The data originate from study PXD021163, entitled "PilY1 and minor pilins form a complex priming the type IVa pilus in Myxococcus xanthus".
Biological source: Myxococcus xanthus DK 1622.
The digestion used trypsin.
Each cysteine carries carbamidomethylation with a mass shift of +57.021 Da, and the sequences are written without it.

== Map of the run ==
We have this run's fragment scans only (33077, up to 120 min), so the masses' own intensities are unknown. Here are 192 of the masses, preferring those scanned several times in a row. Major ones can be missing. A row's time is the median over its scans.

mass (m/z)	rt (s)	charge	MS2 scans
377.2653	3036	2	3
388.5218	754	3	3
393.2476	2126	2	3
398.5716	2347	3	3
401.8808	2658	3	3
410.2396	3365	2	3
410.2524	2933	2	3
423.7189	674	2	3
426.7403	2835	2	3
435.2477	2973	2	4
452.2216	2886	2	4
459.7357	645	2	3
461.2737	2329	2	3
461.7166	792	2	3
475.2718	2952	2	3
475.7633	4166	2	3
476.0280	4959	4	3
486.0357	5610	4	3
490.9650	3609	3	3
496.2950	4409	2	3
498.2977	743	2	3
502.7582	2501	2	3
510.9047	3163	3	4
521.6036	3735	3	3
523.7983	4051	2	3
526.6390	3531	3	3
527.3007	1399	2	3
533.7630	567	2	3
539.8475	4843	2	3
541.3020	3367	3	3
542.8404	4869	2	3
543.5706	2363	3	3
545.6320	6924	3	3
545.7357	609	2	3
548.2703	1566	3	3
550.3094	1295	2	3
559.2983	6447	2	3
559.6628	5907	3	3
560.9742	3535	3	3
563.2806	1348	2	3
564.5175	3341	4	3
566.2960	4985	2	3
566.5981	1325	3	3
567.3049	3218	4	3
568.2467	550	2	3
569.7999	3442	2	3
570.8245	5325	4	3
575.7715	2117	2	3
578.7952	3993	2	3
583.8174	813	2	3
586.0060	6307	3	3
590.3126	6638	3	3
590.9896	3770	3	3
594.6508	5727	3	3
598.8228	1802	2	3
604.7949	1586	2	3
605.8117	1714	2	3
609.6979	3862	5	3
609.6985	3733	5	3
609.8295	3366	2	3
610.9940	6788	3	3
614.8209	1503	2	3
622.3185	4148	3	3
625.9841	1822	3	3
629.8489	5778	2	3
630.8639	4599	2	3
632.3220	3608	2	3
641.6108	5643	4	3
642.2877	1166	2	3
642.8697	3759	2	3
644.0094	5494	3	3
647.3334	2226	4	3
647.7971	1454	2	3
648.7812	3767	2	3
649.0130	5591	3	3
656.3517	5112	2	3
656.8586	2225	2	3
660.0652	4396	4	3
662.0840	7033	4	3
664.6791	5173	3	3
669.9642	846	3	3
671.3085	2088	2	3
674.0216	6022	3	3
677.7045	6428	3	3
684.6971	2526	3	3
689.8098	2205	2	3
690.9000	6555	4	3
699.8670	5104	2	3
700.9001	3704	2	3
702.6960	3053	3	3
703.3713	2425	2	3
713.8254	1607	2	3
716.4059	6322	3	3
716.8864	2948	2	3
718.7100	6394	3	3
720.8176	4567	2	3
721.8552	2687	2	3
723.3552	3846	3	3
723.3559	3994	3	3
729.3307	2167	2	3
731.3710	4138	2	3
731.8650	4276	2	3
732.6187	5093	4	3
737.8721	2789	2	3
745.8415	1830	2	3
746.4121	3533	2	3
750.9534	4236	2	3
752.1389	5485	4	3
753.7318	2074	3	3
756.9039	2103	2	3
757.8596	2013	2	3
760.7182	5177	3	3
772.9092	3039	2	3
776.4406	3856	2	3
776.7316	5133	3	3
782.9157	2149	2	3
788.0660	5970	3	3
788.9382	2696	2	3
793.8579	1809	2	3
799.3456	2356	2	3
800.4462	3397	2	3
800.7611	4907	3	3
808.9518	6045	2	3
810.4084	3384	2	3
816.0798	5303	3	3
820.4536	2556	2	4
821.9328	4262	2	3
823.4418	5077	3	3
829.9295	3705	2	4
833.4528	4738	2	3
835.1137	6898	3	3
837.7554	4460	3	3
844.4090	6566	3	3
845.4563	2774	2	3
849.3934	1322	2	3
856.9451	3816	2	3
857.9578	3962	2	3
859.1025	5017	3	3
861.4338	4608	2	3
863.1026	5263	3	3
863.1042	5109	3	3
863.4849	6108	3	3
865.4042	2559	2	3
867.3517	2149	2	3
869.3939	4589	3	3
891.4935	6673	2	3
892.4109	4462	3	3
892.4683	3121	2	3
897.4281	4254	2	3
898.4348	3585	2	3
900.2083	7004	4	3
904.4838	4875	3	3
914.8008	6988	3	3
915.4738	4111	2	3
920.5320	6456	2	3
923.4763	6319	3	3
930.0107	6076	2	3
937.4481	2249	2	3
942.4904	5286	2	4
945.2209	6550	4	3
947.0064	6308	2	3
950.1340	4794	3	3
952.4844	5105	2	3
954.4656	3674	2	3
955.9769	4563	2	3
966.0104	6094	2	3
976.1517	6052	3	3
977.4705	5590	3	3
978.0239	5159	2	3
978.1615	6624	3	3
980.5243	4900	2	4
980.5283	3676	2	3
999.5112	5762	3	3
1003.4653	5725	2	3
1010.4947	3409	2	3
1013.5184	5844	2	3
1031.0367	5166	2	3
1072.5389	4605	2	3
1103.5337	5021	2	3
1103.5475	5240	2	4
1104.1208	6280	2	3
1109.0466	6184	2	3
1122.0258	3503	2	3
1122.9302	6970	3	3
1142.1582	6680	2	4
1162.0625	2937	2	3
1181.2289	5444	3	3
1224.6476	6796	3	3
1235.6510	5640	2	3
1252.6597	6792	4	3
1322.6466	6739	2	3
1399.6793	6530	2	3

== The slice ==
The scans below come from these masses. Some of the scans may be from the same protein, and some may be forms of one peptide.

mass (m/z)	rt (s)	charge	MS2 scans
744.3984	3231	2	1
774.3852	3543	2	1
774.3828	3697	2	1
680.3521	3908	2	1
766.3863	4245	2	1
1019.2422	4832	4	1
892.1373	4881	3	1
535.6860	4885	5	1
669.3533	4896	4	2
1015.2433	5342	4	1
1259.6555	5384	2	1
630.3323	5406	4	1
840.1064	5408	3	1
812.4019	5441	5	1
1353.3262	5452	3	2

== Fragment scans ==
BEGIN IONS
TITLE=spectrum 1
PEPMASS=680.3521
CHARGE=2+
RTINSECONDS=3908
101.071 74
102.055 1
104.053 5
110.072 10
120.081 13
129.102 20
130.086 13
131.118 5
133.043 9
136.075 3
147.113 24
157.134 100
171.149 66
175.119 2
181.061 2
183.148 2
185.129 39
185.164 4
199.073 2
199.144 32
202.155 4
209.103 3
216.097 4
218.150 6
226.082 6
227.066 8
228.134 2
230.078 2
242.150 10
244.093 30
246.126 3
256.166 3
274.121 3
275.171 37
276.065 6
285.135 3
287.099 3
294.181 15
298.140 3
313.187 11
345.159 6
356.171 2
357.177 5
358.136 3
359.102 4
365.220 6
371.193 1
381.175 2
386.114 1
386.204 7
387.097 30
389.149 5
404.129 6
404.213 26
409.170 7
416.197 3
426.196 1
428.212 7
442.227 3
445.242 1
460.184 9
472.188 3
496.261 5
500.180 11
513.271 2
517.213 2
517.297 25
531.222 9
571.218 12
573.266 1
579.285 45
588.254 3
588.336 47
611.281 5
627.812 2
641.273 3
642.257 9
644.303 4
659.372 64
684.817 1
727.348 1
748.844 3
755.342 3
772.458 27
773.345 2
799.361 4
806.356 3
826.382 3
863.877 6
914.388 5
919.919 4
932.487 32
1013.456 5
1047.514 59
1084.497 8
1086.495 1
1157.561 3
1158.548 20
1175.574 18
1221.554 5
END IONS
Fragment annotation:
m/z 147.113: y1 +K
m/z 218.150: y2 +A
m/z 275.171: y3 +G
m/z 404.213: y4 +E
m/z 517.297: y5 +L
m/z 588.336: y6 +A
m/z 659.372: y7 +A
m/z 772.458: y8 +L
m/z 932.487: y9 +C
m/z 1047.514: y10 +D
m/z 1175.574: y11 +Q
m/z 185.129: b2 +AL
m/z 313.187: b3 +Q
m/z 428.212: b4 +D
m/z 129.102: y1-H2O
m/z 130.086: y1-NH3
m/z 386.204: y4-H2O
m/z 1157.561: y11-H2O
m/z 1158.548: y11-NH3
m/z 579.285: y11-H2O(2+)
m/z 571.218: b5-NH3
m/z 755.342: b7-NH3
m/z 826.382: b8-NH3
m/z 157.134: a2
m/z 216.097: int(QD-CO)
m/z 242.150: int(LQ)
m/z 244.093: int(QD)
m/z 246.126: int(CL-CO)
m/z 256.166: int(LAA)
m/z 274.121: int(CL)
m/z 276.065: int(DC)
m/z 345.159: int(CLA)
m/z 357.177: int(LQD)
m/z 371.193: int(ALEG)
m/z 389.149: int(DCL)
m/z 416.197: int(CLAA)
m/z 460.184: int(DCLA)
m/z 101.071: immonium Q
m/z 102.055: immonium E
m/z 133.043: immonium C(cam)
Proposed sequence: ALQDCLAALEGAK (very high)
From: Cys/Met metabolism PLP-dependent enzyme (MXAN_2035, Q1DAQ9)
Likely co-fragmented peptide: VVINDGAFHAVDSSEMAFK (3+), giving b2 199.144, y2 294.181, y3 365.220, y4 496.261, y7 799.361, y8 914.388, y9 1013.456, y10 1084.497, y11 1221.554

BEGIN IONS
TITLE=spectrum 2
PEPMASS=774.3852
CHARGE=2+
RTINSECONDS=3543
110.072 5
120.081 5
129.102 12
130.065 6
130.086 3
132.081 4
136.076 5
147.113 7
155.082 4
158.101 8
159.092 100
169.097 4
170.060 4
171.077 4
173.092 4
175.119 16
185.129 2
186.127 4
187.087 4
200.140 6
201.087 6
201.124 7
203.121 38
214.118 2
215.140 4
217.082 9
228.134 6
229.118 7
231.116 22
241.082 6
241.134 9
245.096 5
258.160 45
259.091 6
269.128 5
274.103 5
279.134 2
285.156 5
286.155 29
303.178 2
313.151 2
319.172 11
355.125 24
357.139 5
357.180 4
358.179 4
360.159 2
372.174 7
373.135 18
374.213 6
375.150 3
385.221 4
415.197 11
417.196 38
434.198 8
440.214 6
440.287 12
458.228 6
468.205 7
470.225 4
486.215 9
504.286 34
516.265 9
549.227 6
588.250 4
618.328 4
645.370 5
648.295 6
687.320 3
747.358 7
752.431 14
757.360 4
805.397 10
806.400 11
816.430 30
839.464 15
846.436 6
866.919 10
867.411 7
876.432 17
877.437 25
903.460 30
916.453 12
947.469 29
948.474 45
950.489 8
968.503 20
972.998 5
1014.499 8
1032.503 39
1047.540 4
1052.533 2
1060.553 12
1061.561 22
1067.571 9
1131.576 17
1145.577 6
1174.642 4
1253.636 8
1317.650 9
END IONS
Fragment annotation:
m/z 147.113: y1 +K
m/z 504.286: y4 +PM(+15.99)L
m/z 618.328: y5 +N
m/z 816.430: y7 +PT
m/z 903.460: y8 +S
m/z 1032.503: y9 +E
m/z 1131.576: y10 +V
m/z 1317.650: y11 +W
m/z 231.116: b2 +MV
m/z 417.196: b3 +W
m/z 516.265: b4 +V
m/z 129.102: y1-H2O
m/z 130.086: y1-NH3
m/z 440.287: y4-CH4SO
m/z 752.431: y7-CH4SO
m/z 839.464: y8-CH4SO
m/z 968.503: y9-CH4SO
m/z 1014.499: y9-H2O
m/z 1067.571: y10-CH4SO
m/z 203.121: a2
m/z 313.151: int(PTN)
m/z 358.179: int(PM(+15.99)L)
m/z 385.221: int(VWV)
m/z 415.197: int(WVE)
m/z 159.092: immonium W
Proposed sequence: MVWVESPTNPM(+15.99)LK (very high)
From: Cys/Met metabolism PLP-dependent enzyme (MXAN_2035, Q1DAQ9)

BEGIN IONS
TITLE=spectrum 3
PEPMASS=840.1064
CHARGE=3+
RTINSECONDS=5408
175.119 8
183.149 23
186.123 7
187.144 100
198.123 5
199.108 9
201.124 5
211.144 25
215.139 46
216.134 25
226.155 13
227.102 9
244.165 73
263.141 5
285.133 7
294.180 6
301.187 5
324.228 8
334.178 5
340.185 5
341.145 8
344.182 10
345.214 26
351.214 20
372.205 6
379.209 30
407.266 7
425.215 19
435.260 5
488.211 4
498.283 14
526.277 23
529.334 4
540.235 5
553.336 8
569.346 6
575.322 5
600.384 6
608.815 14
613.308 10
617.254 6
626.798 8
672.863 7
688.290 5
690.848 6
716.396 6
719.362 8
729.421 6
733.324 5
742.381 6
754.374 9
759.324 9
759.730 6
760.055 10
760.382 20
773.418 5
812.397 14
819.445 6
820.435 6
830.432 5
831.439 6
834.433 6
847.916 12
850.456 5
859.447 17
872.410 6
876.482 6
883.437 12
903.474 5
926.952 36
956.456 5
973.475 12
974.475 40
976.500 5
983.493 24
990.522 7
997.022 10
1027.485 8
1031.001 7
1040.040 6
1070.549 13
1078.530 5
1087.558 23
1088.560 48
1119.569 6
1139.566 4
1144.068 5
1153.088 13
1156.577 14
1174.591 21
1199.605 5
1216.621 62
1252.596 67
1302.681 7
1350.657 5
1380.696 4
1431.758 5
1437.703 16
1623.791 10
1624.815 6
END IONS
Fragment annotation:
m/z 244.165: y2 +PK
m/z 345.214: y3 +T
m/z 529.334: y5 +AI
m/z 729.421: y7 +EA
m/z 876.482: y8 +F
m/z 990.522: y9 +N
m/z 1119.569: y10 +E
m/z 1216.621: y11 +P
m/z 608.815: y11(2+)
m/z 672.863: y12(2+) +K
m/z 1431.758: y13 +S
m/z 830.432: y15(2+) +DL
m/z 997.022: y18(2+) +SFV
m/z 1070.549: y19(2+) +F
m/z 379.209: b4
m/z 526.277: b5 +F
m/z 613.308: b6 +S
m/z 760.382: b7 +F
m/z 859.447: b8 +V
m/z 974.475: b9 +D
m/z 1087.558: b10 +L
m/z 1174.591: b11 +S
m/z 1302.681: b12 +K
m/z 1031.001: b19(2+)
m/z 226.155: y2-H2O
m/z 1199.605: y11-NH3
m/z 956.456: b9-H2O
m/z 1156.577: b11-H2O
m/z 1624.815: b15-H2O
m/z 351.214: a4
m/z 498.283: a5
m/z 834.433: precursor-NH3(3+)
m/z 334.178: int(SFV)
m/z 341.145: int(PEN)
m/z 488.211: int(PENF)
m/z 617.254: int(PENFE)
m/z 688.290: int(PENFEA)
Proposed sequence: AGLHFSFVDLSKPENFEAAITPK (very high)
From: Cys/Met metabolism PLP-dependent enzyme (MXAN_2035, Q1DAQ9)
Likely co-fragmented peptide: TIEPIISAAWGKPQSWTLDSYR (3+), giving y1 175.119, b2 215.139, b3 344.182, y3 425.215, y6 754.374, y8 1027.485, y10 1252.596, y11 1380.696, y13 1623.791

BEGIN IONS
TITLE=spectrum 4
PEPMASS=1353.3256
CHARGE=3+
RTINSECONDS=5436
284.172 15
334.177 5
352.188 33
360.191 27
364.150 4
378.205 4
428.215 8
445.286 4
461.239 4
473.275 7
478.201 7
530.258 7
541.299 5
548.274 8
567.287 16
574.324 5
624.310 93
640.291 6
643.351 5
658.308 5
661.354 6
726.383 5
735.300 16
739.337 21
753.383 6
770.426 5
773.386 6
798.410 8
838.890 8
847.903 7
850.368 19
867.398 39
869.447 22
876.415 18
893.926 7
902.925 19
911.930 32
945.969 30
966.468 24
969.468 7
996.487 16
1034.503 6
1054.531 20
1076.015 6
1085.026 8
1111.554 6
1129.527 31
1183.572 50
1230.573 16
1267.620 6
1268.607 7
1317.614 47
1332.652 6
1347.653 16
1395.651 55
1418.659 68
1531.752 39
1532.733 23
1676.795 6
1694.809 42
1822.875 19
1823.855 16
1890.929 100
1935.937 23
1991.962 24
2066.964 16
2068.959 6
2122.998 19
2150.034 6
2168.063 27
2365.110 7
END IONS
Fragment annotation:
m/z 284.172: y2 +HK
m/z 567.287: y5 +PGE
m/z 624.310: y6 +G
m/z 739.337: y7 +D
m/z 867.398: y8 +Q
m/z 966.468: y9 +V
m/z 1129.527: y10 +Y
m/z 1230.573: y11 +T
m/z 1317.614: y12 +S
m/z 1418.659: y13 +T
m/z 1531.752: y14 +L
m/z 1890.929: y17 +PVY
m/z 945.969: y17(2+)
m/z 1991.962: y18 +T
m/z 996.487: y18(2+)
m/z 2122.998: y19 +M
m/z 364.150: b3 +FDT
m/z 548.274: b5 +LA
m/z 661.354: b6 +I
m/z 798.410: b7 +H
m/z 869.447: b8 +A
m/z 1054.531: b10 +GQ
m/z 1183.572: b11 +E
m/z 1395.651: b13 +PD
m/z 1694.809: b16 +PTT
m/z 847.903: b16(2+)
m/z 876.415: b17(2+) +G
m/z 1822.875: b18 +A
m/z 911.930: b18(2+)
m/z 1935.937: b19 +I
m/z 2066.964: b20 +M
m/z 2168.063: b21 +T
m/z 850.368: y8-NH3
m/z 530.258: b5-H2O
m/z 643.351: b6-H2O
m/z 1676.795: b16-H2O
m/z 838.890: b16-H2O(2+)
m/z 902.925: b18-H2O(2+)
m/z 2150.034: b21-H2O
m/z 1076.015: b21-NH3(2+)
m/z 1347.653: precursor-NH3(3+)
m/z 360.191: int(PVY)
m/z 378.205: int(YLT)
m/z 428.215: int(PTTGA)
m/z 461.239: int(TPVY)
m/z 473.275: int(PVYL)
m/z 541.299: int(PTTGAI)
m/z 574.324: int(PVYLT)
Proposed sequence: FDTLAIHAGQEPDPTTGAIMTPVYLTSTYVQDGPGEHK (very high)
From: Cys/Met metabolism PLP-dependent enzyme (MXAN_2035, Q1DAQ9)

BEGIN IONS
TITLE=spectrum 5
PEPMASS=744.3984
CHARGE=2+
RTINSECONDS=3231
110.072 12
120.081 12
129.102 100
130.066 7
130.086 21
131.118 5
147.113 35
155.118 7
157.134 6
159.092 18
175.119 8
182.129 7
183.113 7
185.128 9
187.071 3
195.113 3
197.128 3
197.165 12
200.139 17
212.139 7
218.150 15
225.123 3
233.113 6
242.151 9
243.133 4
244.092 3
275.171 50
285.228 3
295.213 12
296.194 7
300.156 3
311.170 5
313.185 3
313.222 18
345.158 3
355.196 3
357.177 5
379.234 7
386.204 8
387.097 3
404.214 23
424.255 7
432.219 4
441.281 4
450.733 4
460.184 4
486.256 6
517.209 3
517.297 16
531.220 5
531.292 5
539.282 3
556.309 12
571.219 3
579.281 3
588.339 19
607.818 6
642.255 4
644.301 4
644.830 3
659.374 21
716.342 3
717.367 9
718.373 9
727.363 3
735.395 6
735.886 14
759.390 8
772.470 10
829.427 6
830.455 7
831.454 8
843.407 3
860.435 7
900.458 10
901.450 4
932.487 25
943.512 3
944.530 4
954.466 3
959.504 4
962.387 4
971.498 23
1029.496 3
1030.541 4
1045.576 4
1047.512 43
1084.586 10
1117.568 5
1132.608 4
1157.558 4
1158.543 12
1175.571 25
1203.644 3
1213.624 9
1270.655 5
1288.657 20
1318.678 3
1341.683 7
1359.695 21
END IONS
Compared with scan 1, this peptide measures about 128.09 Da heavier. Recurring here: scan 1's y3, y4, y5, y6, y7, y9, y10 and y11. Moved by the same mass: scan 1's b2 to 313.222 (b3 here), b3 to 441.281 (b4 here), b4 to 556.309 (b5 here).
Fragment annotation:
m/z 147.113: y1 +K
m/z 218.150: y2 +A
m/z 275.171: y3 +G
m/z 404.214: y4 +E
m/z 517.297: y5 +L
m/z 588.339: y6 +A
m/z 659.374: y7 +A
m/z 932.487: y9 +CL
m/z 1047.512: y10 +D
m/z 1175.571: y11 +Q
m/z 1288.657: y12 +L
m/z 644.830: y12(2+)
m/z 1359.695: y13 +A
m/z 200.139: b2 +KA
m/z 313.222: b3 +L
m/z 441.281: b4 +Q
m/z 556.309: b5 +D
m/z 716.342: b6 +C
m/z 829.427: b7 +L
m/z 900.458: b8 +A
m/z 450.733: b8(2+)
m/z 971.498: b9 +A
m/z 486.256: b9(2+)
m/z 1084.586: b10 +L
m/z 1213.624: b11 +E
m/z 1270.655: b12 +G
m/z 1341.683: b13 +A
m/z 129.102: y1-H2O
m/z 130.086: y1-NH3
m/z 386.204: y4-H2O
m/z 1029.496: y10-H2O
m/z 1157.558: y11-H2O
m/z 1158.543: y11-NH3
m/z 579.281: y11-H2O(2+)
m/z 182.129: b2-H2O
m/z 183.113: b2-NH3
m/z 295.213: b3-H2O
m/z 296.194: b3-NH3
m/z 424.255: b4-NH3
m/z 539.282: b5-NH3
m/z 954.466: b9-NH3
m/z 285.228: a3
m/z 735.395: precursor-H2O(2+)
m/z 735.886: precursor-NH3(2+)
m/z 157.134: int(AL-CO)
m/z 185.128: int(AL)
m/z 187.071: int(EG)
m/z 225.123: int(LE-H2O)
m/z 242.151: int(LQ)
m/z 243.133: int(LE)
m/z 244.092: int(QD)
m/z 300.156: int(LEG)
m/z 313.185: int(ALQ)
m/z 345.158: int(CLA)
m/z 357.177: int(LQD)
m/z 460.184: int(DCLA)
m/z 517.209: int(LQDC)
Proposed sequence: KALQDCLAALEGAK (very high)
From: Cys/Met metabolism PLP-dependent enzyme (MXAN_2035, Q1DAQ9)

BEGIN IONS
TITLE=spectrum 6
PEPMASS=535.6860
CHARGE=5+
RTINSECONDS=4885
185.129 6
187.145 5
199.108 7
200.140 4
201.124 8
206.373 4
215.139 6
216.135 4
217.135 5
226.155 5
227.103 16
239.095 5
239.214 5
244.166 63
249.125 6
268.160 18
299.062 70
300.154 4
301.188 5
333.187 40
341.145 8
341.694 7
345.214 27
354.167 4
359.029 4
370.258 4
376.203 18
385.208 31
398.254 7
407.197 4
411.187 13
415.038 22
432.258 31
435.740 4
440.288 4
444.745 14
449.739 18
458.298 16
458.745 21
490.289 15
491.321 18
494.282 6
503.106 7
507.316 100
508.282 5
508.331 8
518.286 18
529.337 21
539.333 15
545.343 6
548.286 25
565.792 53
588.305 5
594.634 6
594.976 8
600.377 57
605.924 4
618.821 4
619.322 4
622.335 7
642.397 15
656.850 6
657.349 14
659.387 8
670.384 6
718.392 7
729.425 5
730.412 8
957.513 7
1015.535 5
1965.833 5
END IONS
Against scan 3, this peptide measures about 156.10 Da heavier. The peaks in common include scan 3's y2, y3, y5 and y7. Shifted by that mass: scan 3's b8 to 1015.535 (b9 here).
Fragment annotation:
m/z 244.166: y2 +PK
m/z 345.214: y3 +T
m/z 458.298: y4 +I
m/z 529.337: y5 +A
m/z 600.377: y6 +A
m/z 729.425: y7 +E
m/z 398.254: b4
m/z 268.160: b5(2+) +H
m/z 341.694: b6(2+) +F
m/z 385.208: b7(2+) +S
m/z 458.745: b8(2+) +F
m/z 1015.535: b9 +V
m/z 508.282: b9(2+)
m/z 565.792: b10(2+) +D
m/z 622.335: b11(2+) +L
m/z 226.155: y2-H2O
m/z 440.288: y4-H2O
m/z 518.286: b5-NH3
m/z 376.203: b7-H2O(2+)
m/z 449.739: b8-H2O(2+)
m/z 656.850: b12-H2O(2+)
m/z 370.258: a4
m/z 341.145: int(PEN)
Proposed sequence: RAGLHFSFVDLSKPENFEAAITPK (very high)
From: Cys/Met metabolism PLP-dependent enzyme (MXAN_2035, Q1DAQ9)
Likely co-fragmented peptide: RPELSFYKNTLMNLVASR (4+), giving y3 333.187, y4 432.258, y5 545.343, y6 659.387

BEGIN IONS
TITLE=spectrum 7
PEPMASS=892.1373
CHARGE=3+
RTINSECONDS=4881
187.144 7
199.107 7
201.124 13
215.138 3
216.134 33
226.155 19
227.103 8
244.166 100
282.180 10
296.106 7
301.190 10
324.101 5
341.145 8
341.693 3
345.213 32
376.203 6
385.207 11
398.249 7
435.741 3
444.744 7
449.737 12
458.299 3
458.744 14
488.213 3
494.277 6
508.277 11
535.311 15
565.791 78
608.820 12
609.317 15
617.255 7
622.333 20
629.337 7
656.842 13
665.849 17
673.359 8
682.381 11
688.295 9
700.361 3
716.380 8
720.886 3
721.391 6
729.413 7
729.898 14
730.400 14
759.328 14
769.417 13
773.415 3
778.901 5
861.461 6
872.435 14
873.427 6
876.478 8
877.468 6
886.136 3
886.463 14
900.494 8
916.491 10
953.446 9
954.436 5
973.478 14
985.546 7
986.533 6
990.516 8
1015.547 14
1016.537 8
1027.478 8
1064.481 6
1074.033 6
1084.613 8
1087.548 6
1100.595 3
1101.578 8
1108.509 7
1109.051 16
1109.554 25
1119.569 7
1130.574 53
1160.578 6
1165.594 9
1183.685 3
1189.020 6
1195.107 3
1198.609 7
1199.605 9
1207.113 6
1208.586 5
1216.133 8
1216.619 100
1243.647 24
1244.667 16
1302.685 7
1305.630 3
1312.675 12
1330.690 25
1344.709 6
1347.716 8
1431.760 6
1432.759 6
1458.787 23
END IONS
Same neutral mass as scan 6, in a different charge state and at about the same time. Shared peaks include that scan's b9, b9(2+), b10(2+), b11(2+), y2, y3, y4 and y7.
Fragment annotation:
m/z 244.166: y2 +PK
m/z 345.213: y3 +T
m/z 458.299: y4 +I
m/z 729.413: y7 +EAA
m/z 876.478: y8 +F
m/z 990.516: y9 +N
m/z 1119.569: y10 +E
m/z 1216.619: y11 +P
m/z 608.820: y11(2+)
m/z 1344.709: y12 +K
m/z 1431.760: y13 +S
m/z 716.380: y13(2+)
m/z 398.249: b4
m/z 535.311: b5 +H
m/z 682.381: b6 +F
m/z 341.693: b6(2+)
m/z 769.417: b7 +S
m/z 385.207: b7(2+)
m/z 916.491: b8 +F
m/z 458.744: b8(2+)
m/z 1015.547: b9 +V
m/z 508.277: b9(2+)
m/z 1130.574: b10 +D
m/z 565.791: b10(2+)
m/z 1243.647: b11 +L
m/z 622.333: b11(2+)
m/z 1330.690: b12 +S
m/z 665.849: b12(2+)
m/z 1458.787: b13 +K
m/z 729.898: b13(2+)
m/z 1109.051: b20(2+)
m/z 1165.594: b21(2+) +I
m/z 1216.133: b22(2+) +T
m/z 226.155: y2-H2O
m/z 1198.609: y11-H2O
m/z 1199.605: y11-NH3
m/z 376.203: b7-H2O(2+)
m/z 449.737: b8-H2O(2+)
m/z 1312.675: b12-H2O
m/z 656.842: b12-H2O(2+)
m/z 720.886: b13-H2O(2+)
m/z 721.391: b13-NH3(2+)
m/z 1207.113: b22-H2O(2+)
m/z 886.136: precursor-H2O(3+)
m/z 886.463: precursor-NH3(3+)
m/z 187.144: int(IT-CO)
m/z 199.107: int(TP)
m/z 201.124: int(LS)
m/z 215.138: int(IT)
m/z 216.134: int(SK)
m/z 227.103: int(PE)
m/z 341.145: int(PEN)
m/z 488.213: int(PENF)
m/z 617.255: int(PENFE)
m/z 688.295: int(PENFEA)
m/z 609.317: y11(2+) 13C
m/z 730.400: b13(2+) 13C
m/z 1109.554: b20(2+) 13C
m/z 1432.759: y13 13C
Proposed sequence: RAGLHFSFVDLSKPENFEAAITPK (very high)
From: Cys/Met metabolism PLP-dependent enzyme (MXAN_2035, Q1DAQ9)

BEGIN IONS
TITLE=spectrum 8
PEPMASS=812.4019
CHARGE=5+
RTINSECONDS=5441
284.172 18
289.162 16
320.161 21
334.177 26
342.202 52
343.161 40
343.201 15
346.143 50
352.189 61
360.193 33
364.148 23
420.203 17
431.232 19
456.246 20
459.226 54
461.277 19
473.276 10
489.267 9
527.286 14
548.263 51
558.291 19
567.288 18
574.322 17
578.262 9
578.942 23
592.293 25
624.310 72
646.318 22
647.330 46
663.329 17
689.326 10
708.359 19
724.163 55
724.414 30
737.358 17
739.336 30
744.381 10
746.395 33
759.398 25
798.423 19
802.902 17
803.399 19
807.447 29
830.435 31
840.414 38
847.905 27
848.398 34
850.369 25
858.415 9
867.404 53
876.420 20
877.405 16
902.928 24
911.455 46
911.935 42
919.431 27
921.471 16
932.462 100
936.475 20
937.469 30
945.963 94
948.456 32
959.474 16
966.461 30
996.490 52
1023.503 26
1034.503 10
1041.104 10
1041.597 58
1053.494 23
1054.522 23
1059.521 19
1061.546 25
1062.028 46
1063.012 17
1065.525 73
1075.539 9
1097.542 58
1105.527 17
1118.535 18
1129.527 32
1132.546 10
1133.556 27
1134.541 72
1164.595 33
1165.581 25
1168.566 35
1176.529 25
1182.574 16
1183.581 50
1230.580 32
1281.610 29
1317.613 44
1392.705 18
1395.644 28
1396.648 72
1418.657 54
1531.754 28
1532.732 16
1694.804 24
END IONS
Same neutral mass as scan 4, in a different charge state and at about the same time. Shared peaks include scan 4's y9, y10, y11, y12, y13, y14, y17(2+) and y18(2+).
Fragment annotation:
m/z 284.172: y2 +HK
m/z 567.288: y5 +PGE
m/z 624.310: y6 +G
m/z 739.336: y7 +D
m/z 867.404: y8 +Q
m/z 966.461: y9 +V
m/z 1129.527: y10 +Y
m/z 1230.580: y11 +T
m/z 1317.613: y12 +S
m/z 1418.657: y13 +T
m/z 1531.754: y14 +L
m/z 945.963: y17(2+) +PVY
m/z 996.490: y18(2+) +T
m/z 1062.028: y19(2+) +M
m/z 1118.535: y20(2+) +I
m/z 364.148: b3 +FDT
m/z 548.263: b5 +LA
m/z 798.423: b7 +IH
m/z 1054.522: b10 +AGQ
m/z 1183.581: b11 +E
m/z 592.293: b11(2+)
m/z 1395.644: b13 +PD
m/z 1694.804: b16 +PTT
m/z 847.905: b16(2+)
m/z 876.420: b17(2+) +G
m/z 911.935: b18(2+) +A
m/z 1182.574: b23(2+)
m/z 850.369: y8-NH3
m/z 948.456: y9-H2O
m/z 937.469: y17-NH3(2+)
m/z 1053.494: y19-NH3(2+)
m/z 346.143: b3-H2O
m/z 459.226: b4-H2O
m/z 1165.581: b11-H2O
m/z 689.326: b13-H2O(2+)
m/z 902.928: b18-H2O(2+)
m/z 959.474: b19-H2O(2+)
m/z 343.161: int(VQD)
m/z 360.193: int(PVY)
m/z 473.276: int(PVYL)
m/z 574.322: int(PVYLT)
Proposed sequence: FDTLAIHAGQEPDPTTGAIMTPVYLTSTYVQDGPGEHK (high)
From: Cys/Met metabolism PLP-dependent enzyme (MXAN_2035, Q1DAQ9)
Likely co-fragmented peptide: ILDFWGEVVQM(+15.99)NR (2+), giving y2 289.162, b3 342.202, b4 489.267, y5 663.329, y9 1134.541, y10 1281.610

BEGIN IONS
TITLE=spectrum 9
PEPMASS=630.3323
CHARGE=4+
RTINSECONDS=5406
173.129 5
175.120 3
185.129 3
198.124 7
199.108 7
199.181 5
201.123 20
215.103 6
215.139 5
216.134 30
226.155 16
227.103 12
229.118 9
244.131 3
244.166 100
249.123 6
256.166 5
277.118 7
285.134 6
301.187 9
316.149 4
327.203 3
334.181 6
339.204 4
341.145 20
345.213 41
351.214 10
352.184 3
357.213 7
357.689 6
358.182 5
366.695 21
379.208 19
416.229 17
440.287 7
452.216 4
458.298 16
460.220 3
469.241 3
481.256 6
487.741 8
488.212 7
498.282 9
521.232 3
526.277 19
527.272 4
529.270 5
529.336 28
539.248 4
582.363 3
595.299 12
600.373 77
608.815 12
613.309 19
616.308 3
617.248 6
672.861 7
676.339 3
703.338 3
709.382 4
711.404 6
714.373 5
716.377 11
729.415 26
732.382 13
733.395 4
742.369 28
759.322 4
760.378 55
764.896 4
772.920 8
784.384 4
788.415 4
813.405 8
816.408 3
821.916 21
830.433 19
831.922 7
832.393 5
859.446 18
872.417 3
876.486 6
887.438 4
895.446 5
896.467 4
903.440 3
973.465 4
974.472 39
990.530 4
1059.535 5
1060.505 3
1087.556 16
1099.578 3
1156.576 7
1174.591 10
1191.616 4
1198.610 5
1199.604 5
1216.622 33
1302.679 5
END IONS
The same neutral mass as scan 3, at another charge and at about the same time. Recurring here: scan 3's y5, y7, y8, y9, y11, y11(2+), y12(2+) and y15(2+).
Fragment annotation:
m/z 244.166: y2 +PK
m/z 345.213: y3 +T
m/z 458.298: y4 +I
m/z 529.336: y5 +A
m/z 600.373: y6 +A
m/z 729.415: y7 +E
m/z 876.486: y8 +F
m/z 990.530: y9 +N
m/z 1216.622: y11 +PE
m/z 608.815: y11(2+)
m/z 672.861: y12(2+) +K
m/z 716.377: y13(2+) +S
m/z 772.920: y14(2+) +L
m/z 830.433: y15(2+) +D
m/z 379.208: b4
m/z 526.277: b5 +F
m/z 613.309: b6 +S
m/z 760.378: b7 +F
m/z 859.446: b8 +V
m/z 974.472: b9 +D
m/z 487.741: b9(2+)
m/z 1087.556: b10 +L
m/z 1174.591: b11 +S
m/z 1302.679: b12 +K
m/z 764.896: b14(2+) +PE
m/z 821.916: b15(2+) +N
m/z 895.446: b16(2+) +F
m/z 226.155: y2-H2O
m/z 327.203: y3-H2O
m/z 440.287: y4-H2O
m/z 256.166: y5-H2O(2+)
m/z 582.363: y6-H2O
m/z 711.404: y7-H2O
m/z 1198.610: y11-H2O
m/z 1199.604: y11-NH3
m/z 595.299: b6-H2O
m/z 742.369: b7-H2O
m/z 1156.576: b11-H2O
m/z 813.405: b15-NH3(2+)
m/z 351.214: a4
m/z 498.282: a5
m/z 732.382: a7
m/z 173.129: int(LS-CO)
m/z 185.129: int(AI)
m/z 198.124: int(SK-H2O)
m/z 199.108: int(TP)
m/z 201.123: int(LS)
m/z 215.103: int(VD)
m/z 215.139: int(IT)
m/z 216.134: int(SK)
m/z 227.103: int(PE)
m/z 229.118: int(DL)
m/z 249.123: int(FE-CO)
m/z 277.118: int(FE)
m/z 285.134: int(HF)
m/z 316.149: int(DLS)
m/z 341.145: int(PEN)
m/z 357.213: int(AAIT)
m/z 469.241: int(KPEN)
m/z 488.212: int(PENF)
Proposed sequence: AGLHFSFVDLSKPENFEAAITPK (very high)
From: Cys/Met metabolism PLP-dependent enzyme (MXAN_2035, Q1DAQ9)

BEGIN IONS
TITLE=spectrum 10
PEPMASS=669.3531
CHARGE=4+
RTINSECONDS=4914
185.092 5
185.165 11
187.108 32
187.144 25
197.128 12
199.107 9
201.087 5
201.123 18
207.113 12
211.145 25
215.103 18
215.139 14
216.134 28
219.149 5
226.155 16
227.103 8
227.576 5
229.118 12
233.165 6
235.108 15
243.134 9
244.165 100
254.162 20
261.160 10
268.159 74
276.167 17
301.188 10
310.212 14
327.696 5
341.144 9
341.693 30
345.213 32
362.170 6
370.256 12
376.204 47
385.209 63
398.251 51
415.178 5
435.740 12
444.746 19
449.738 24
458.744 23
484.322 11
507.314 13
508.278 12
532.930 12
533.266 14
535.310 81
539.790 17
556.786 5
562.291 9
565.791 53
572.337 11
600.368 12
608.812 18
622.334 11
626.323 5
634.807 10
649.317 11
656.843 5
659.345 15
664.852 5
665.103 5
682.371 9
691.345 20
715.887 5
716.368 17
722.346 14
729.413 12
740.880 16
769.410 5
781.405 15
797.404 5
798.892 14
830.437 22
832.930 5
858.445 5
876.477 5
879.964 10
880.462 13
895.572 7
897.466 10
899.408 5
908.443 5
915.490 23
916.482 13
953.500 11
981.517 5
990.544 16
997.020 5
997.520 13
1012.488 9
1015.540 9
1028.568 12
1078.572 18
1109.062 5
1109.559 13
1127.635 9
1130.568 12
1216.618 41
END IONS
The same neutral mass as scan 7, at another charge. Shared peaks include that scan's b20(2+), y2, y3, y7, y8, y11, y11(2+) and y13(2+).
Fragment annotation:
m/z 244.165: y2 +PK
m/z 345.213: y3 +T
m/z 600.368: y6 +AAI
m/z 729.413: y7 +E
m/z 876.477: y8 +F
m/z 1216.618: y11 +PEN
m/z 608.812: y11(2+)
m/z 716.368: y13(2+) +SK
m/z 830.437: y15(2+) +DL
m/z 879.964: y16(2+) +V
m/z 953.500: y17(2+) +F
m/z 997.020: y18(2+) +S
m/z 797.404: y21(3+) +LHF
m/z 398.251: b4
m/z 535.310: b5 +H
m/z 268.159: b5(2+)
m/z 682.371: b6 +F
m/z 341.693: b6(2+)
m/z 769.410: b7 +S
m/z 385.209: b7(2+)
m/z 916.482: b8 +F
m/z 458.744: b8(2+)
m/z 1015.540: b9 +V
m/z 508.278: b9(2+)
m/z 1130.568: b10 +D
m/z 565.791: b10(2+)
m/z 622.334: b11(2+) +L
m/z 562.291: b15(3+)
m/z 1109.062: b20(2+)
m/z 226.155: y2-H2O
m/z 376.204: b7-H2O(2+)
m/z 449.738: b8-H2O(2+)
m/z 997.520: b9-H2O
m/z 556.786: b10-H2O(2+)
m/z 656.843: b12-H2O(2+)
m/z 370.256: a4
m/z 507.314: a5
m/z 664.852: precursor-H2O(4+)
m/z 665.103: precursor-NH3(4+)
m/z 187.108: int(VD-CO)
m/z 187.144: int(IT-CO)
m/z 197.128: int(IT-H2O)
m/z 199.107: int(TP)
m/z 201.087: int(EA)
m/z 201.123: int(LS)
m/z 207.113: int(FS-CO)
m/z 215.103: int(VD)
m/z 215.139: int(IT)
m/z 216.134: int(SK)
m/z 227.103: int(PE)
m/z 229.118: int(DL)
m/z 235.108: int(FS)
m/z 341.144: int(PEN)
m/z 362.170: int(FVD)
m/z 880.462: y16(2+) 13C
m/z 1109.559: b20(2+) 13C
Proposed sequence: RAGLHFSFVDLSKPENFEAAITPK (very high)
From: Cys/Met metabolism PLP-dependent enzyme (MXAN_2035, Q1DAQ9)

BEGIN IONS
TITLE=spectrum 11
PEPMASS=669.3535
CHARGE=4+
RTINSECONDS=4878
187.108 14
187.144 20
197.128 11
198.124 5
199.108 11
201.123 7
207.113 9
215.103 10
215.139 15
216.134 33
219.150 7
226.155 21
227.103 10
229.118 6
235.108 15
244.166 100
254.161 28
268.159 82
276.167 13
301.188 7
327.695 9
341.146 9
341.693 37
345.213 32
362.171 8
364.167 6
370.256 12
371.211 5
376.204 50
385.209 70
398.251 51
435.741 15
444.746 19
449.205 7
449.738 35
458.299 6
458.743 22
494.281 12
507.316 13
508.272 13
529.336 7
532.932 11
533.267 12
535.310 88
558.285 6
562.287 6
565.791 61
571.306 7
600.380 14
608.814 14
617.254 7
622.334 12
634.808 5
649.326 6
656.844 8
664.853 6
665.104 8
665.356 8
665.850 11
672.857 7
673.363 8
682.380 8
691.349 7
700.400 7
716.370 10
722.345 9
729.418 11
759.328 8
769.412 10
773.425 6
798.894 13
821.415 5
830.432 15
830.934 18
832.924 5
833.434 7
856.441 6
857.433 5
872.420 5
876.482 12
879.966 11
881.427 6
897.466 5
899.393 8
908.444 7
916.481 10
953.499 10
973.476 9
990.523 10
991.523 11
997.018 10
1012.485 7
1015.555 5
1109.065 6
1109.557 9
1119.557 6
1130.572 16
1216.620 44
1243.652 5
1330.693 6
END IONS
The same precursor as scan 10. Recurring here: scan 10's y8, y11, y11(2+), y13(2+), y15(2+), y16(2+), y17(2+) and y18(2+).
Fragment annotation:
m/z 244.166: y2 +PK
m/z 345.213: y3 +T
m/z 458.299: y4 +I
m/z 529.336: y5 +A
m/z 729.418: y7 +EA
m/z 876.482: y8 +F
m/z 990.523: y9 +N
m/z 1119.557: y10 +E
m/z 1216.620: y11 +P
m/z 608.814: y11(2+)
m/z 672.857: y12(2+) +K
m/z 716.370: y13(2+) +S
m/z 830.432: y15(2+) +DL
m/z 879.966: y16(2+) +V
m/z 953.499: y17(2+) +F
m/z 997.018: y18(2+) +S
m/z 398.251: b4
m/z 535.310: b5 +H
m/z 268.159: b5(2+)
m/z 682.380: b6 +F
m/z 341.693: b6(2+)
m/z 769.412: b7 +S
m/z 385.209: b7(2+)
m/z 916.481: b8 +F
m/z 458.743: b8(2+)
m/z 1015.555: b9 +V
m/z 508.272: b9(2+)
m/z 1130.572: b10 +D
m/z 565.791: b10(2+)
m/z 1243.652: b11 +L
m/z 622.334: b11(2+)
m/z 1330.693: b12 +S
m/z 665.850: b12(2+)
m/z 1109.065: b20(2+)
m/z 226.155: y2-H2O
m/z 665.356: b6-NH3
m/z 376.204: b7-H2O(2+)
m/z 449.738: b8-H2O(2+)
m/z 656.844: b12-H2O(2+)
m/z 370.256: a4
m/z 507.316: a5
m/z 664.853: precursor-H2O(4+)
m/z 665.104: precursor-NH3(4+)
m/z 187.108: int(VD-CO)
m/z 187.144: int(IT-CO)
m/z 197.128: int(IT-H2O)
m/z 198.124: int(SK-H2O)
m/z 199.108: int(TP)
m/z 201.123: int(LS)
m/z 207.113: int(FS-CO)
m/z 215.103: int(VD)
m/z 215.139: int(IT)
m/z 216.134: int(SK)
m/z 227.103: int(PE)
m/z 229.118: int(DL)
m/z 235.108: int(FS)
m/z 341.146: int(PEN)
m/z 362.171: int(FVD)
m/z 449.205: int(SFVD)
m/z 617.254: int(PENFE)
m/z 673.363: y12(2+) 13C
m/z 830.934: y15(2+) 13C
m/z 991.523: y9 13C
m/z 1109.557: b20(2+) 13C
Proposed sequence: RAGLHFSFVDLSKPENFEAAITPK (very high)
From: Cys/Met metabolism PLP-dependent enzyme (MXAN_2035, Q1DAQ9)

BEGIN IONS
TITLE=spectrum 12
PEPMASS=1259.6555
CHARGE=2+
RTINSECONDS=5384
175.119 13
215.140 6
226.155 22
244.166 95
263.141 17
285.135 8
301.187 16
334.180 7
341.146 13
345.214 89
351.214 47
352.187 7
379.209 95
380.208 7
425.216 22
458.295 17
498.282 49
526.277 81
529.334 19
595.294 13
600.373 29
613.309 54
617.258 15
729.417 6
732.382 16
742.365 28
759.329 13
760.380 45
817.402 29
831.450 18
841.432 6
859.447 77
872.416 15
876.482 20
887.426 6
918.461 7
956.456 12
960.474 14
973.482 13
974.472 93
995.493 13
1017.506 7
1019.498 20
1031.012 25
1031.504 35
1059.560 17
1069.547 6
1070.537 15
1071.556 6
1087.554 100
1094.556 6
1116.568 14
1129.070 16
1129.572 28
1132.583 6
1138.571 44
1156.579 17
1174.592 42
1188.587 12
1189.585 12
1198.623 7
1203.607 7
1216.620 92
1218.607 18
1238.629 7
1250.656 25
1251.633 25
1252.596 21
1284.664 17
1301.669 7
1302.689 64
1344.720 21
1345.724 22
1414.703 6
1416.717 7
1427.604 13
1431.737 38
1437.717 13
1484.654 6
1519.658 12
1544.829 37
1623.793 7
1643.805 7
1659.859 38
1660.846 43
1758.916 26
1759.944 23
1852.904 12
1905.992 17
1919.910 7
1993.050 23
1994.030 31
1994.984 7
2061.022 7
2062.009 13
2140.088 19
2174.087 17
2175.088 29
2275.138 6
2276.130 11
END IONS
The same neutral mass as scan 3, at another charge and at about the same time. The peaks in common include that scan's y2, y3, y5, y7, y8, y11, y13 and y19(2+).
Fragment annotation:
m/z 244.166: y2 +PK
m/z 345.214: y3 +T
m/z 458.295: y4 +I
m/z 529.334: y5 +A
m/z 600.373: y6 +A
m/z 729.417: y7 +E
m/z 876.482: y8 +F
m/z 1216.620: y11 +PEN
m/z 1344.720: y12 +K
m/z 1431.737: y13 +S
m/z 1544.829: y14 +L
m/z 1659.859: y15 +D
m/z 1758.916: y16 +V
m/z 1905.992: y17 +F
m/z 1993.050: y18 +S
m/z 2140.088: y19 +F
m/z 1070.537: y19(2+)
m/z 379.209: b4
m/z 526.277: b5 +F
m/z 613.309: b6 +S
m/z 760.380: b7 +F
m/z 859.447: b8 +V
m/z 974.472: b9 +D
m/z 1087.554: b10 +L
m/z 1174.592: b11 +S
m/z 1302.689: b12 +K
m/z 995.493: b18(2+)
m/z 2061.022: b19 +A
m/z 1031.012: b19(2+)
m/z 2174.087: b20 +I
m/z 2275.138: b21 +T
m/z 226.155: y2-H2O
m/z 1198.623: y11-H2O
m/z 1414.703: y13-NH3
m/z 595.294: b6-H2O
m/z 742.365: b7-H2O
m/z 841.432: b8-H2O
m/z 956.456: b9-H2O
m/z 1069.547: b10-H2O
m/z 1156.579: b11-H2O
m/z 1284.664: b12-H2O
m/z 1129.070: b21-H2O(2+)
m/z 1129.572: b21-NH3(2+)
m/z 351.214: a4
m/z 498.282: a5
m/z 732.382: a7
m/z 831.450: a8
m/z 1059.560: a10
m/z 1250.656: precursor-H2O(2+)
m/z 285.135: int(HF)
m/z 341.146: int(PEN)
m/z 617.258: int(PENFE)
m/z 1345.724: y12 13C
m/z 2062.009: b19 13C
m/z 2175.088: b20 13C
m/z 2276.130: b21 13C
Proposed sequence: AGLHFSFVDLSKPENFEAAITPK (very high)
From: Cys/Met metabolism PLP-dependent enzyme (MXAN_2035, Q1DAQ9)
Likely co-fragmented peptide: TIEPIISAAWGKPQSWTLDSYR (2+), giving y1 175.119, b2 215.140, y3 425.216, y10 1252.596, y12 1437.717, y13 1623.793, y16 1852.904

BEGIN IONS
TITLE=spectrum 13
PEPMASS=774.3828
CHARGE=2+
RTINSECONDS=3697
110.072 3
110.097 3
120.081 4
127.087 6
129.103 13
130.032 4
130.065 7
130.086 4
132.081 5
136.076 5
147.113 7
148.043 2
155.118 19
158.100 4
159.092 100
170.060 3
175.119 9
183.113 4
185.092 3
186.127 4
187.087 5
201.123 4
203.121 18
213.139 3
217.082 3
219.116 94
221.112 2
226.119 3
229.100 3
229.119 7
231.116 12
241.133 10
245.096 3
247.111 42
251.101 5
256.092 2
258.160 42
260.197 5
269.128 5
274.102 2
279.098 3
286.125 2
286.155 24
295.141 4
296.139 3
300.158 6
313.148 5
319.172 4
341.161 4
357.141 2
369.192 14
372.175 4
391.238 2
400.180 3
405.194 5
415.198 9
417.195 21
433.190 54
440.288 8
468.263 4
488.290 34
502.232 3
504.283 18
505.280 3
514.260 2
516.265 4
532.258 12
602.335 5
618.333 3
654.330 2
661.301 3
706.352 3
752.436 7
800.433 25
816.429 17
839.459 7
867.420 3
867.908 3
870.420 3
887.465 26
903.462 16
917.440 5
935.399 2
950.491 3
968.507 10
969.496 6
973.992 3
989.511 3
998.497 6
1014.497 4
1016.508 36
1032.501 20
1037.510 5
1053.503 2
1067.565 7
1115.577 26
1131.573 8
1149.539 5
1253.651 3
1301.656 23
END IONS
Fragment annotation:
m/z 147.113: y1 +K
m/z 260.197: y2 +L
m/z 391.238: y3 +M
m/z 488.290: y4 +P
m/z 602.335: y5 +N
m/z 800.433: y7 +PT
m/z 887.465: y8 +S
m/z 1016.508: y9 +E
m/z 1115.577: y10 +V
m/z 1301.656: y11 +W
m/z 247.111: b2 +M(+15.99)V
m/z 433.190: b3 +W
m/z 532.258: b4 +V
m/z 661.301: b5 +E
m/z 129.103: y1-H2O
m/z 130.086: y1-NH3
m/z 998.497: y9-H2O
m/z 183.113: b2-CH4SO
m/z 229.100: b2-H2O
m/z 369.192: b3-CH4SO
m/z 468.263: b4-CH4SO
m/z 219.116: a2
m/z 405.194: a3
m/z 185.092: int(SP)
m/z 201.123: int(VE-CO)
m/z 217.082: int(ES)
m/z 229.119: int(VE)
m/z 258.160: int(VW-CO)
m/z 286.155: int(VW)
m/z 295.141: int(PTN-H2O)
m/z 313.148: int(PTN)
m/z 400.180: int(SPTN)
m/z 415.198: int(WVE)
m/z 502.232: int(WVES)
m/z 654.330: int(PTNPML)
m/z 159.092: immonium W
Proposed sequence: M(+15.99)VWVESPTNPMLK (very high)
From: Cys/Met metabolism PLP-dependent enzyme (MXAN_2035, Q1DAQ9)

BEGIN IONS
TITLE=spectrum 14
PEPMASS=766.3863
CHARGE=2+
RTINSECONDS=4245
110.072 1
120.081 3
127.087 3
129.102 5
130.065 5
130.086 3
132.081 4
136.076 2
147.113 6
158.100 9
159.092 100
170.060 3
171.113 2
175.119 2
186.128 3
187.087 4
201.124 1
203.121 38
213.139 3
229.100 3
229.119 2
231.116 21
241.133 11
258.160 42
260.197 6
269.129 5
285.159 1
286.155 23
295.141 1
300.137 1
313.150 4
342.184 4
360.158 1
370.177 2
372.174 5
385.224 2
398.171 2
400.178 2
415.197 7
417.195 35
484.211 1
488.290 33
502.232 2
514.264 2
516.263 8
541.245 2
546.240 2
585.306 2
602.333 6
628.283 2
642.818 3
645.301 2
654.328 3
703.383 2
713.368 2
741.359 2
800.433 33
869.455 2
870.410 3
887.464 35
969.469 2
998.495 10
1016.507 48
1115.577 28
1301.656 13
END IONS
Compared with scan 13, the neutral mass is about 15.99 Da lighter. Recurring here: that scan's y2, y4, y5, y7, y8, y9, y10 and y11. Shifted by that mass: that scan's b2 to 231.116, b3 to 417.195, b4 to 516.263, b5 to 645.301.
Fragment annotation:
m/z 147.113: y1 +K
m/z 260.197: y2 +L
m/z 488.290: y4 +PM
m/z 602.333: y5 +N
m/z 703.383: y6 +T
m/z 800.433: y7 +P
m/z 887.464: y8 +S
m/z 1016.507: y9 +E
m/z 1115.577: y10 +V
m/z 1301.656: y11 +W
m/z 231.116: b2 +MV
m/z 417.195: b3 +W
m/z 516.263: b4 +V
m/z 645.301: b5 +E
m/z 129.102: y1-H2O
m/z 130.086: y1-NH3
m/z 585.306: y5-NH3
m/z 869.455: y8-H2O
m/z 998.495: y9-H2O
m/z 642.818: y11-NH3(2+)
m/z 203.121: a2
m/z 201.124: int(VE-CO)
m/z 229.100: int(PM)
m/z 229.119: int(VE)
m/z 258.160: int(VW-CO)
m/z 286.155: int(VW)
m/z 295.141: int(PTN-H2O)
m/z 313.150: int(PTN)
m/z 342.184: int(PML)
m/z 385.224: int(VWV)
m/z 415.197: int(WVE)
m/z 502.232: int(WVES)
m/z 514.264: int(VWVE)
m/z 541.245: int(PTNPM)
m/z 654.328: int(PTNPML)
m/z 159.092: immonium W
Proposed sequence: MVWVESPTNPMLK (very high)
From: Cys/Met metabolism PLP-dependent enzyme (MXAN_2035, Q1DAQ9)

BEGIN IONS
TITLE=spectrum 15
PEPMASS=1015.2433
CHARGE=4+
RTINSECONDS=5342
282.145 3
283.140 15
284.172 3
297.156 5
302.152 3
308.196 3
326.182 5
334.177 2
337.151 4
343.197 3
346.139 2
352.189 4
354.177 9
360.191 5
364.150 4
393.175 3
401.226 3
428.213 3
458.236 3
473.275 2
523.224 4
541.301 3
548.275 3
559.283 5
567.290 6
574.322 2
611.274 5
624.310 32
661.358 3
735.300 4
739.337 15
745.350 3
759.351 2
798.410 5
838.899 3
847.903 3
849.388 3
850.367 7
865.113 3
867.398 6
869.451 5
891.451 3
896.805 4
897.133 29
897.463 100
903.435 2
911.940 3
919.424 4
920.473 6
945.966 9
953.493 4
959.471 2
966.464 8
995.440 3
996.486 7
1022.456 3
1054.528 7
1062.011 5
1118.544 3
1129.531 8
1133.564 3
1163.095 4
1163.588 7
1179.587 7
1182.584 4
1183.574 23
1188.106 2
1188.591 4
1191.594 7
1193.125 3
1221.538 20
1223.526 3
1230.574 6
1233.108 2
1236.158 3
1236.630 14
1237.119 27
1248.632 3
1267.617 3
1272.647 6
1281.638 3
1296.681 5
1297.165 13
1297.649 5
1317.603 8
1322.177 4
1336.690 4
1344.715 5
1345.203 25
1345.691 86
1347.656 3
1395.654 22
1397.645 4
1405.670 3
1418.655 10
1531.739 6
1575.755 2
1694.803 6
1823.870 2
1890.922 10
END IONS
Same neutral mass as scan 4, in a different charge state, but 2 min earlier. Recurring here: scan 4's y10, y11, y12, y13, y14, y17, y17(2+) and y18(2+).
Fragment annotation:
m/z 284.172: y2 +HK
m/z 567.290: y5 +PGE
m/z 624.310: y6 +G
m/z 739.337: y7 +D
m/z 867.398: y8 +Q
m/z 966.464: y9 +V
m/z 1129.531: y10 +Y
m/z 1230.574: y11 +T
m/z 1317.603: y12 +S
m/z 1418.655: y13 +T
m/z 1531.739: y14 +L
m/z 1890.922: y17 +PVY
m/z 945.966: y17(2+)
m/z 996.486: y18(2+) +T
m/z 1062.011: y19(2+) +M
m/z 1118.544: y20(2+) +I
m/z 1233.108: y23(2+) +TGA
m/z 364.150: b3 +FDT
m/z 548.275: b5 +LA
m/z 661.358: b6 +I
m/z 798.410: b7 +H
m/z 869.451: b8 +A
m/z 1054.528: b10 +GQ
m/z 1183.574: b11 +E
m/z 1395.654: b13 +PD
m/z 1694.803: b16 +PTT
m/z 847.903: b16(2+)
m/z 911.940: b18(2+) +GA
m/z 1182.584: b23(2+)
m/z 849.388: y8-H2O
m/z 850.367: y8-NH3
m/z 346.139: b3-H2O
m/z 1575.755: b15-H2O
m/z 838.899: b16-H2O(2+)
m/z 959.471: b19-H2O(2+)
m/z 343.197: int(TGAI)
m/z 360.191: int(PVY)
m/z 428.213: int(PTTGA)
m/z 473.275: int(PVYL)
m/z 541.301: int(PTTGAI)
m/z 574.322: int(PVYLT)
Proposed sequence: FDTLAIHAGQEPDPTTGAIMTPVYLTSTYVQDGPGEHK (very high)
From: Cys/Met metabolism PLP-dependent enzyme (MXAN_2035, Q1DAQ9)

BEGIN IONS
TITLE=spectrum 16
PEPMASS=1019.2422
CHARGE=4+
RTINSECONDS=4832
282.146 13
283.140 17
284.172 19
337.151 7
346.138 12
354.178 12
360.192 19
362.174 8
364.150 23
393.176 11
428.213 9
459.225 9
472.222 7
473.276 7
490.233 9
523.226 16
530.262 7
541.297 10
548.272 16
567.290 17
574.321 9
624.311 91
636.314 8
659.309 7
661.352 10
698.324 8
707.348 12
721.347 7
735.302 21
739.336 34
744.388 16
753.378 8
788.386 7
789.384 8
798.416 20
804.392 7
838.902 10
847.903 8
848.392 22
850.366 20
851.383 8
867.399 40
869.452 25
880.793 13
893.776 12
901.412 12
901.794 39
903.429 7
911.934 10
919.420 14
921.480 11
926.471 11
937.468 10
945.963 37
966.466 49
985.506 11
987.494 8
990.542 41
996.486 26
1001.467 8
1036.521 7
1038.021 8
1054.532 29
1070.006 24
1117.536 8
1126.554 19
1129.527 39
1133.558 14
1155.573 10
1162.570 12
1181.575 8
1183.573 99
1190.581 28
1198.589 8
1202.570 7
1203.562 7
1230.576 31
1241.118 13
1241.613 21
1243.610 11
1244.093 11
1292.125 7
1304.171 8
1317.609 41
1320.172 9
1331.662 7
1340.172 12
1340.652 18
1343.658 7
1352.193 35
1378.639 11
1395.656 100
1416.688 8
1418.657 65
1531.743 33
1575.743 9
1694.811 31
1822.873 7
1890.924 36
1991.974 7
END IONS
Against scan 8, this peptide measures about 15.97 Da heavier. Recurring here: scan 8's y9, y10, y11, y12, y13, y14, y17(2+) and y18(2+). Shifted by that mass, divided by the ion's charge: that scan's b23(2+) to 1190.581, y19(2+) to 1070.006.
Fragment annotation:
m/z 284.172: y2 +HK
m/z 567.290: y5 +PGE
m/z 624.311: y6 +G
m/z 739.336: y7 +D
m/z 867.399: y8 +Q
m/z 966.466: y9 +V
m/z 1129.527: y10 +Y
m/z 1230.576: y11 +T
m/z 1317.609: y12 +S
m/z 659.309: y12(2+)
m/z 1418.657: y13 +T
m/z 1531.743: y14 +L
m/z 1890.924: y17 +PVY
m/z 945.963: y17(2+)
m/z 1991.974: y18 +T
m/z 996.486: y18(2+)
m/z 1070.006: y19(2+) +M(+15.99)
m/z 1126.554: y20(2+) +I
m/z 893.776: y25(3+)
m/z 364.150: b3 +FDT
m/z 548.272: b5 +LA
m/z 661.352: b6 +I
m/z 798.416: b7 +H
m/z 869.452: b8 +A
m/z 926.471: b9 +G
m/z 1054.532: b10 +Q
m/z 1183.573: b11 +E
m/z 1395.656: b13 +PD
m/z 698.324: b13(2+)
m/z 1694.811: b16 +PTT
m/z 847.903: b16(2+)
m/z 1822.873: b18 +GA
m/z 911.934: b18(2+)
m/z 1190.581: b23(2+)
m/z 850.366: y8-NH3
m/z 987.494: y18-H2O(2+)
m/z 1117.536: y20-H2O(2+)
m/z 346.138: b3-H2O
m/z 459.225: b4-H2O
m/z 530.262: b5-H2O
m/z 1036.521: b10-H2O
m/z 1378.639: b13-NH3
m/z 1575.743: b15-H2O
m/z 838.902: b16-H2O(2+)
m/z 903.429: b18-NH3(2+)
m/z 1181.575: b23-H2O(2+)
m/z 1155.573: a11
m/z 360.192: int(PVY)
m/z 362.174: int(IM(+15.99)T)
m/z 428.213: int(PTTGA)
m/z 473.276: int(PVYL)
m/z 541.297: int(PTTGAI)
m/z 574.321: int(PVYLT)
Proposed sequence: FDTLAIHAGQEPDPTTGAIM(+15.99)TPVYLTSTYVQDGPGEHK (very high)
From: Cys/Met metabolism PLP-dependent enzyme (MXAN_2035, Q1DAQ9)

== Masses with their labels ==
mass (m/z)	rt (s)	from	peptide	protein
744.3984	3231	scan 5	KALQDCLAALEGAK	Cys/Met metabolism PLP-dependent enzyme (Q1DAQ9)
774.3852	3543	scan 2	MVWVESPTNPM(+15.99)LK	Cys/Met metabolism PLP-dependent enzyme (Q1DAQ9)
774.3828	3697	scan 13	M(+15.99)VWVESPTNPMLK	Cys/Met metabolism PLP-dependent enzyme (Q1DAQ9)
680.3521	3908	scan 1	ALQDCLAALEGAK	Cys/Met metabolism PLP-dependent enzyme (Q1DAQ9)
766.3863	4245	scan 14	MVWVESPTNPMLK	Cys/Met metabolism PLP-dependent enzyme (Q1DAQ9)
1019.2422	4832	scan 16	FDTLAIHAGQEPDPTTGAIM(+15.99)TPVYLTSTYVQDGPGEHK	Cys/Met metabolism PLP-dependent enzyme (Q1DAQ9)
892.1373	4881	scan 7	RAGLHFSFVDLSKPENFEAAITPK	Cys/Met metabolism PLP-dependent enzyme (Q1DAQ9)
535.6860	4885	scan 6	RAGLHFSFVDLSKPENFEAAITPK	Cys/Met metabolism PLP-dependent enzyme (Q1DAQ9)
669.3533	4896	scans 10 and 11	RAGLHFSFVDLSKPENFEAAITPK	Cys/Met metabolism PLP-dependent enzyme (Q1DAQ9)
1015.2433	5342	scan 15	FDTLAIHAGQEPDPTTGAIMTPVYLTSTYVQDGPGEHK	Cys/Met metabolism PLP-dependent enzyme (Q1DAQ9)
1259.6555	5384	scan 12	AGLHFSFVDLSKPENFEAAITPK	Cys/Met metabolism PLP-dependent enzyme (Q1DAQ9)
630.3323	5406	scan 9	AGLHFSFVDLSKPENFEAAITPK	Cys/Met metabolism PLP-dependent enzyme (Q1DAQ9)
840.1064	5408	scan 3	AGLHFSFVDLSKPENFEAAITPK	Cys/Met metabolism PLP-dependent enzyme (Q1DAQ9)
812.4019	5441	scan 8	FDTLAIHAGQEPDPTTGAIMTPVYLTSTYVQDGPGEHK	Cys/Met metabolism PLP-dependent enzyme (Q1DAQ9)
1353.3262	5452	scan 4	FDTLAIHAGQEPDPTTGAIMTPVYLTSTYVQDGPGEHK	Cys/Met metabolism PLP-dependent enzyme (Q1DAQ9)

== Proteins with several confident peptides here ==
- Scans 1, 2, 3, 4, 5, 6, 7, 8, 9, 10, 11, 12, 13, 14, 15 and 16: 6 peptides of Cys/Met metabolism PLP-dependent enzyme (MXAN_2035, Q1DAQ9). These scans cover residues 3-40, 53-66, 111-134 and 137-149 of its 381 residues.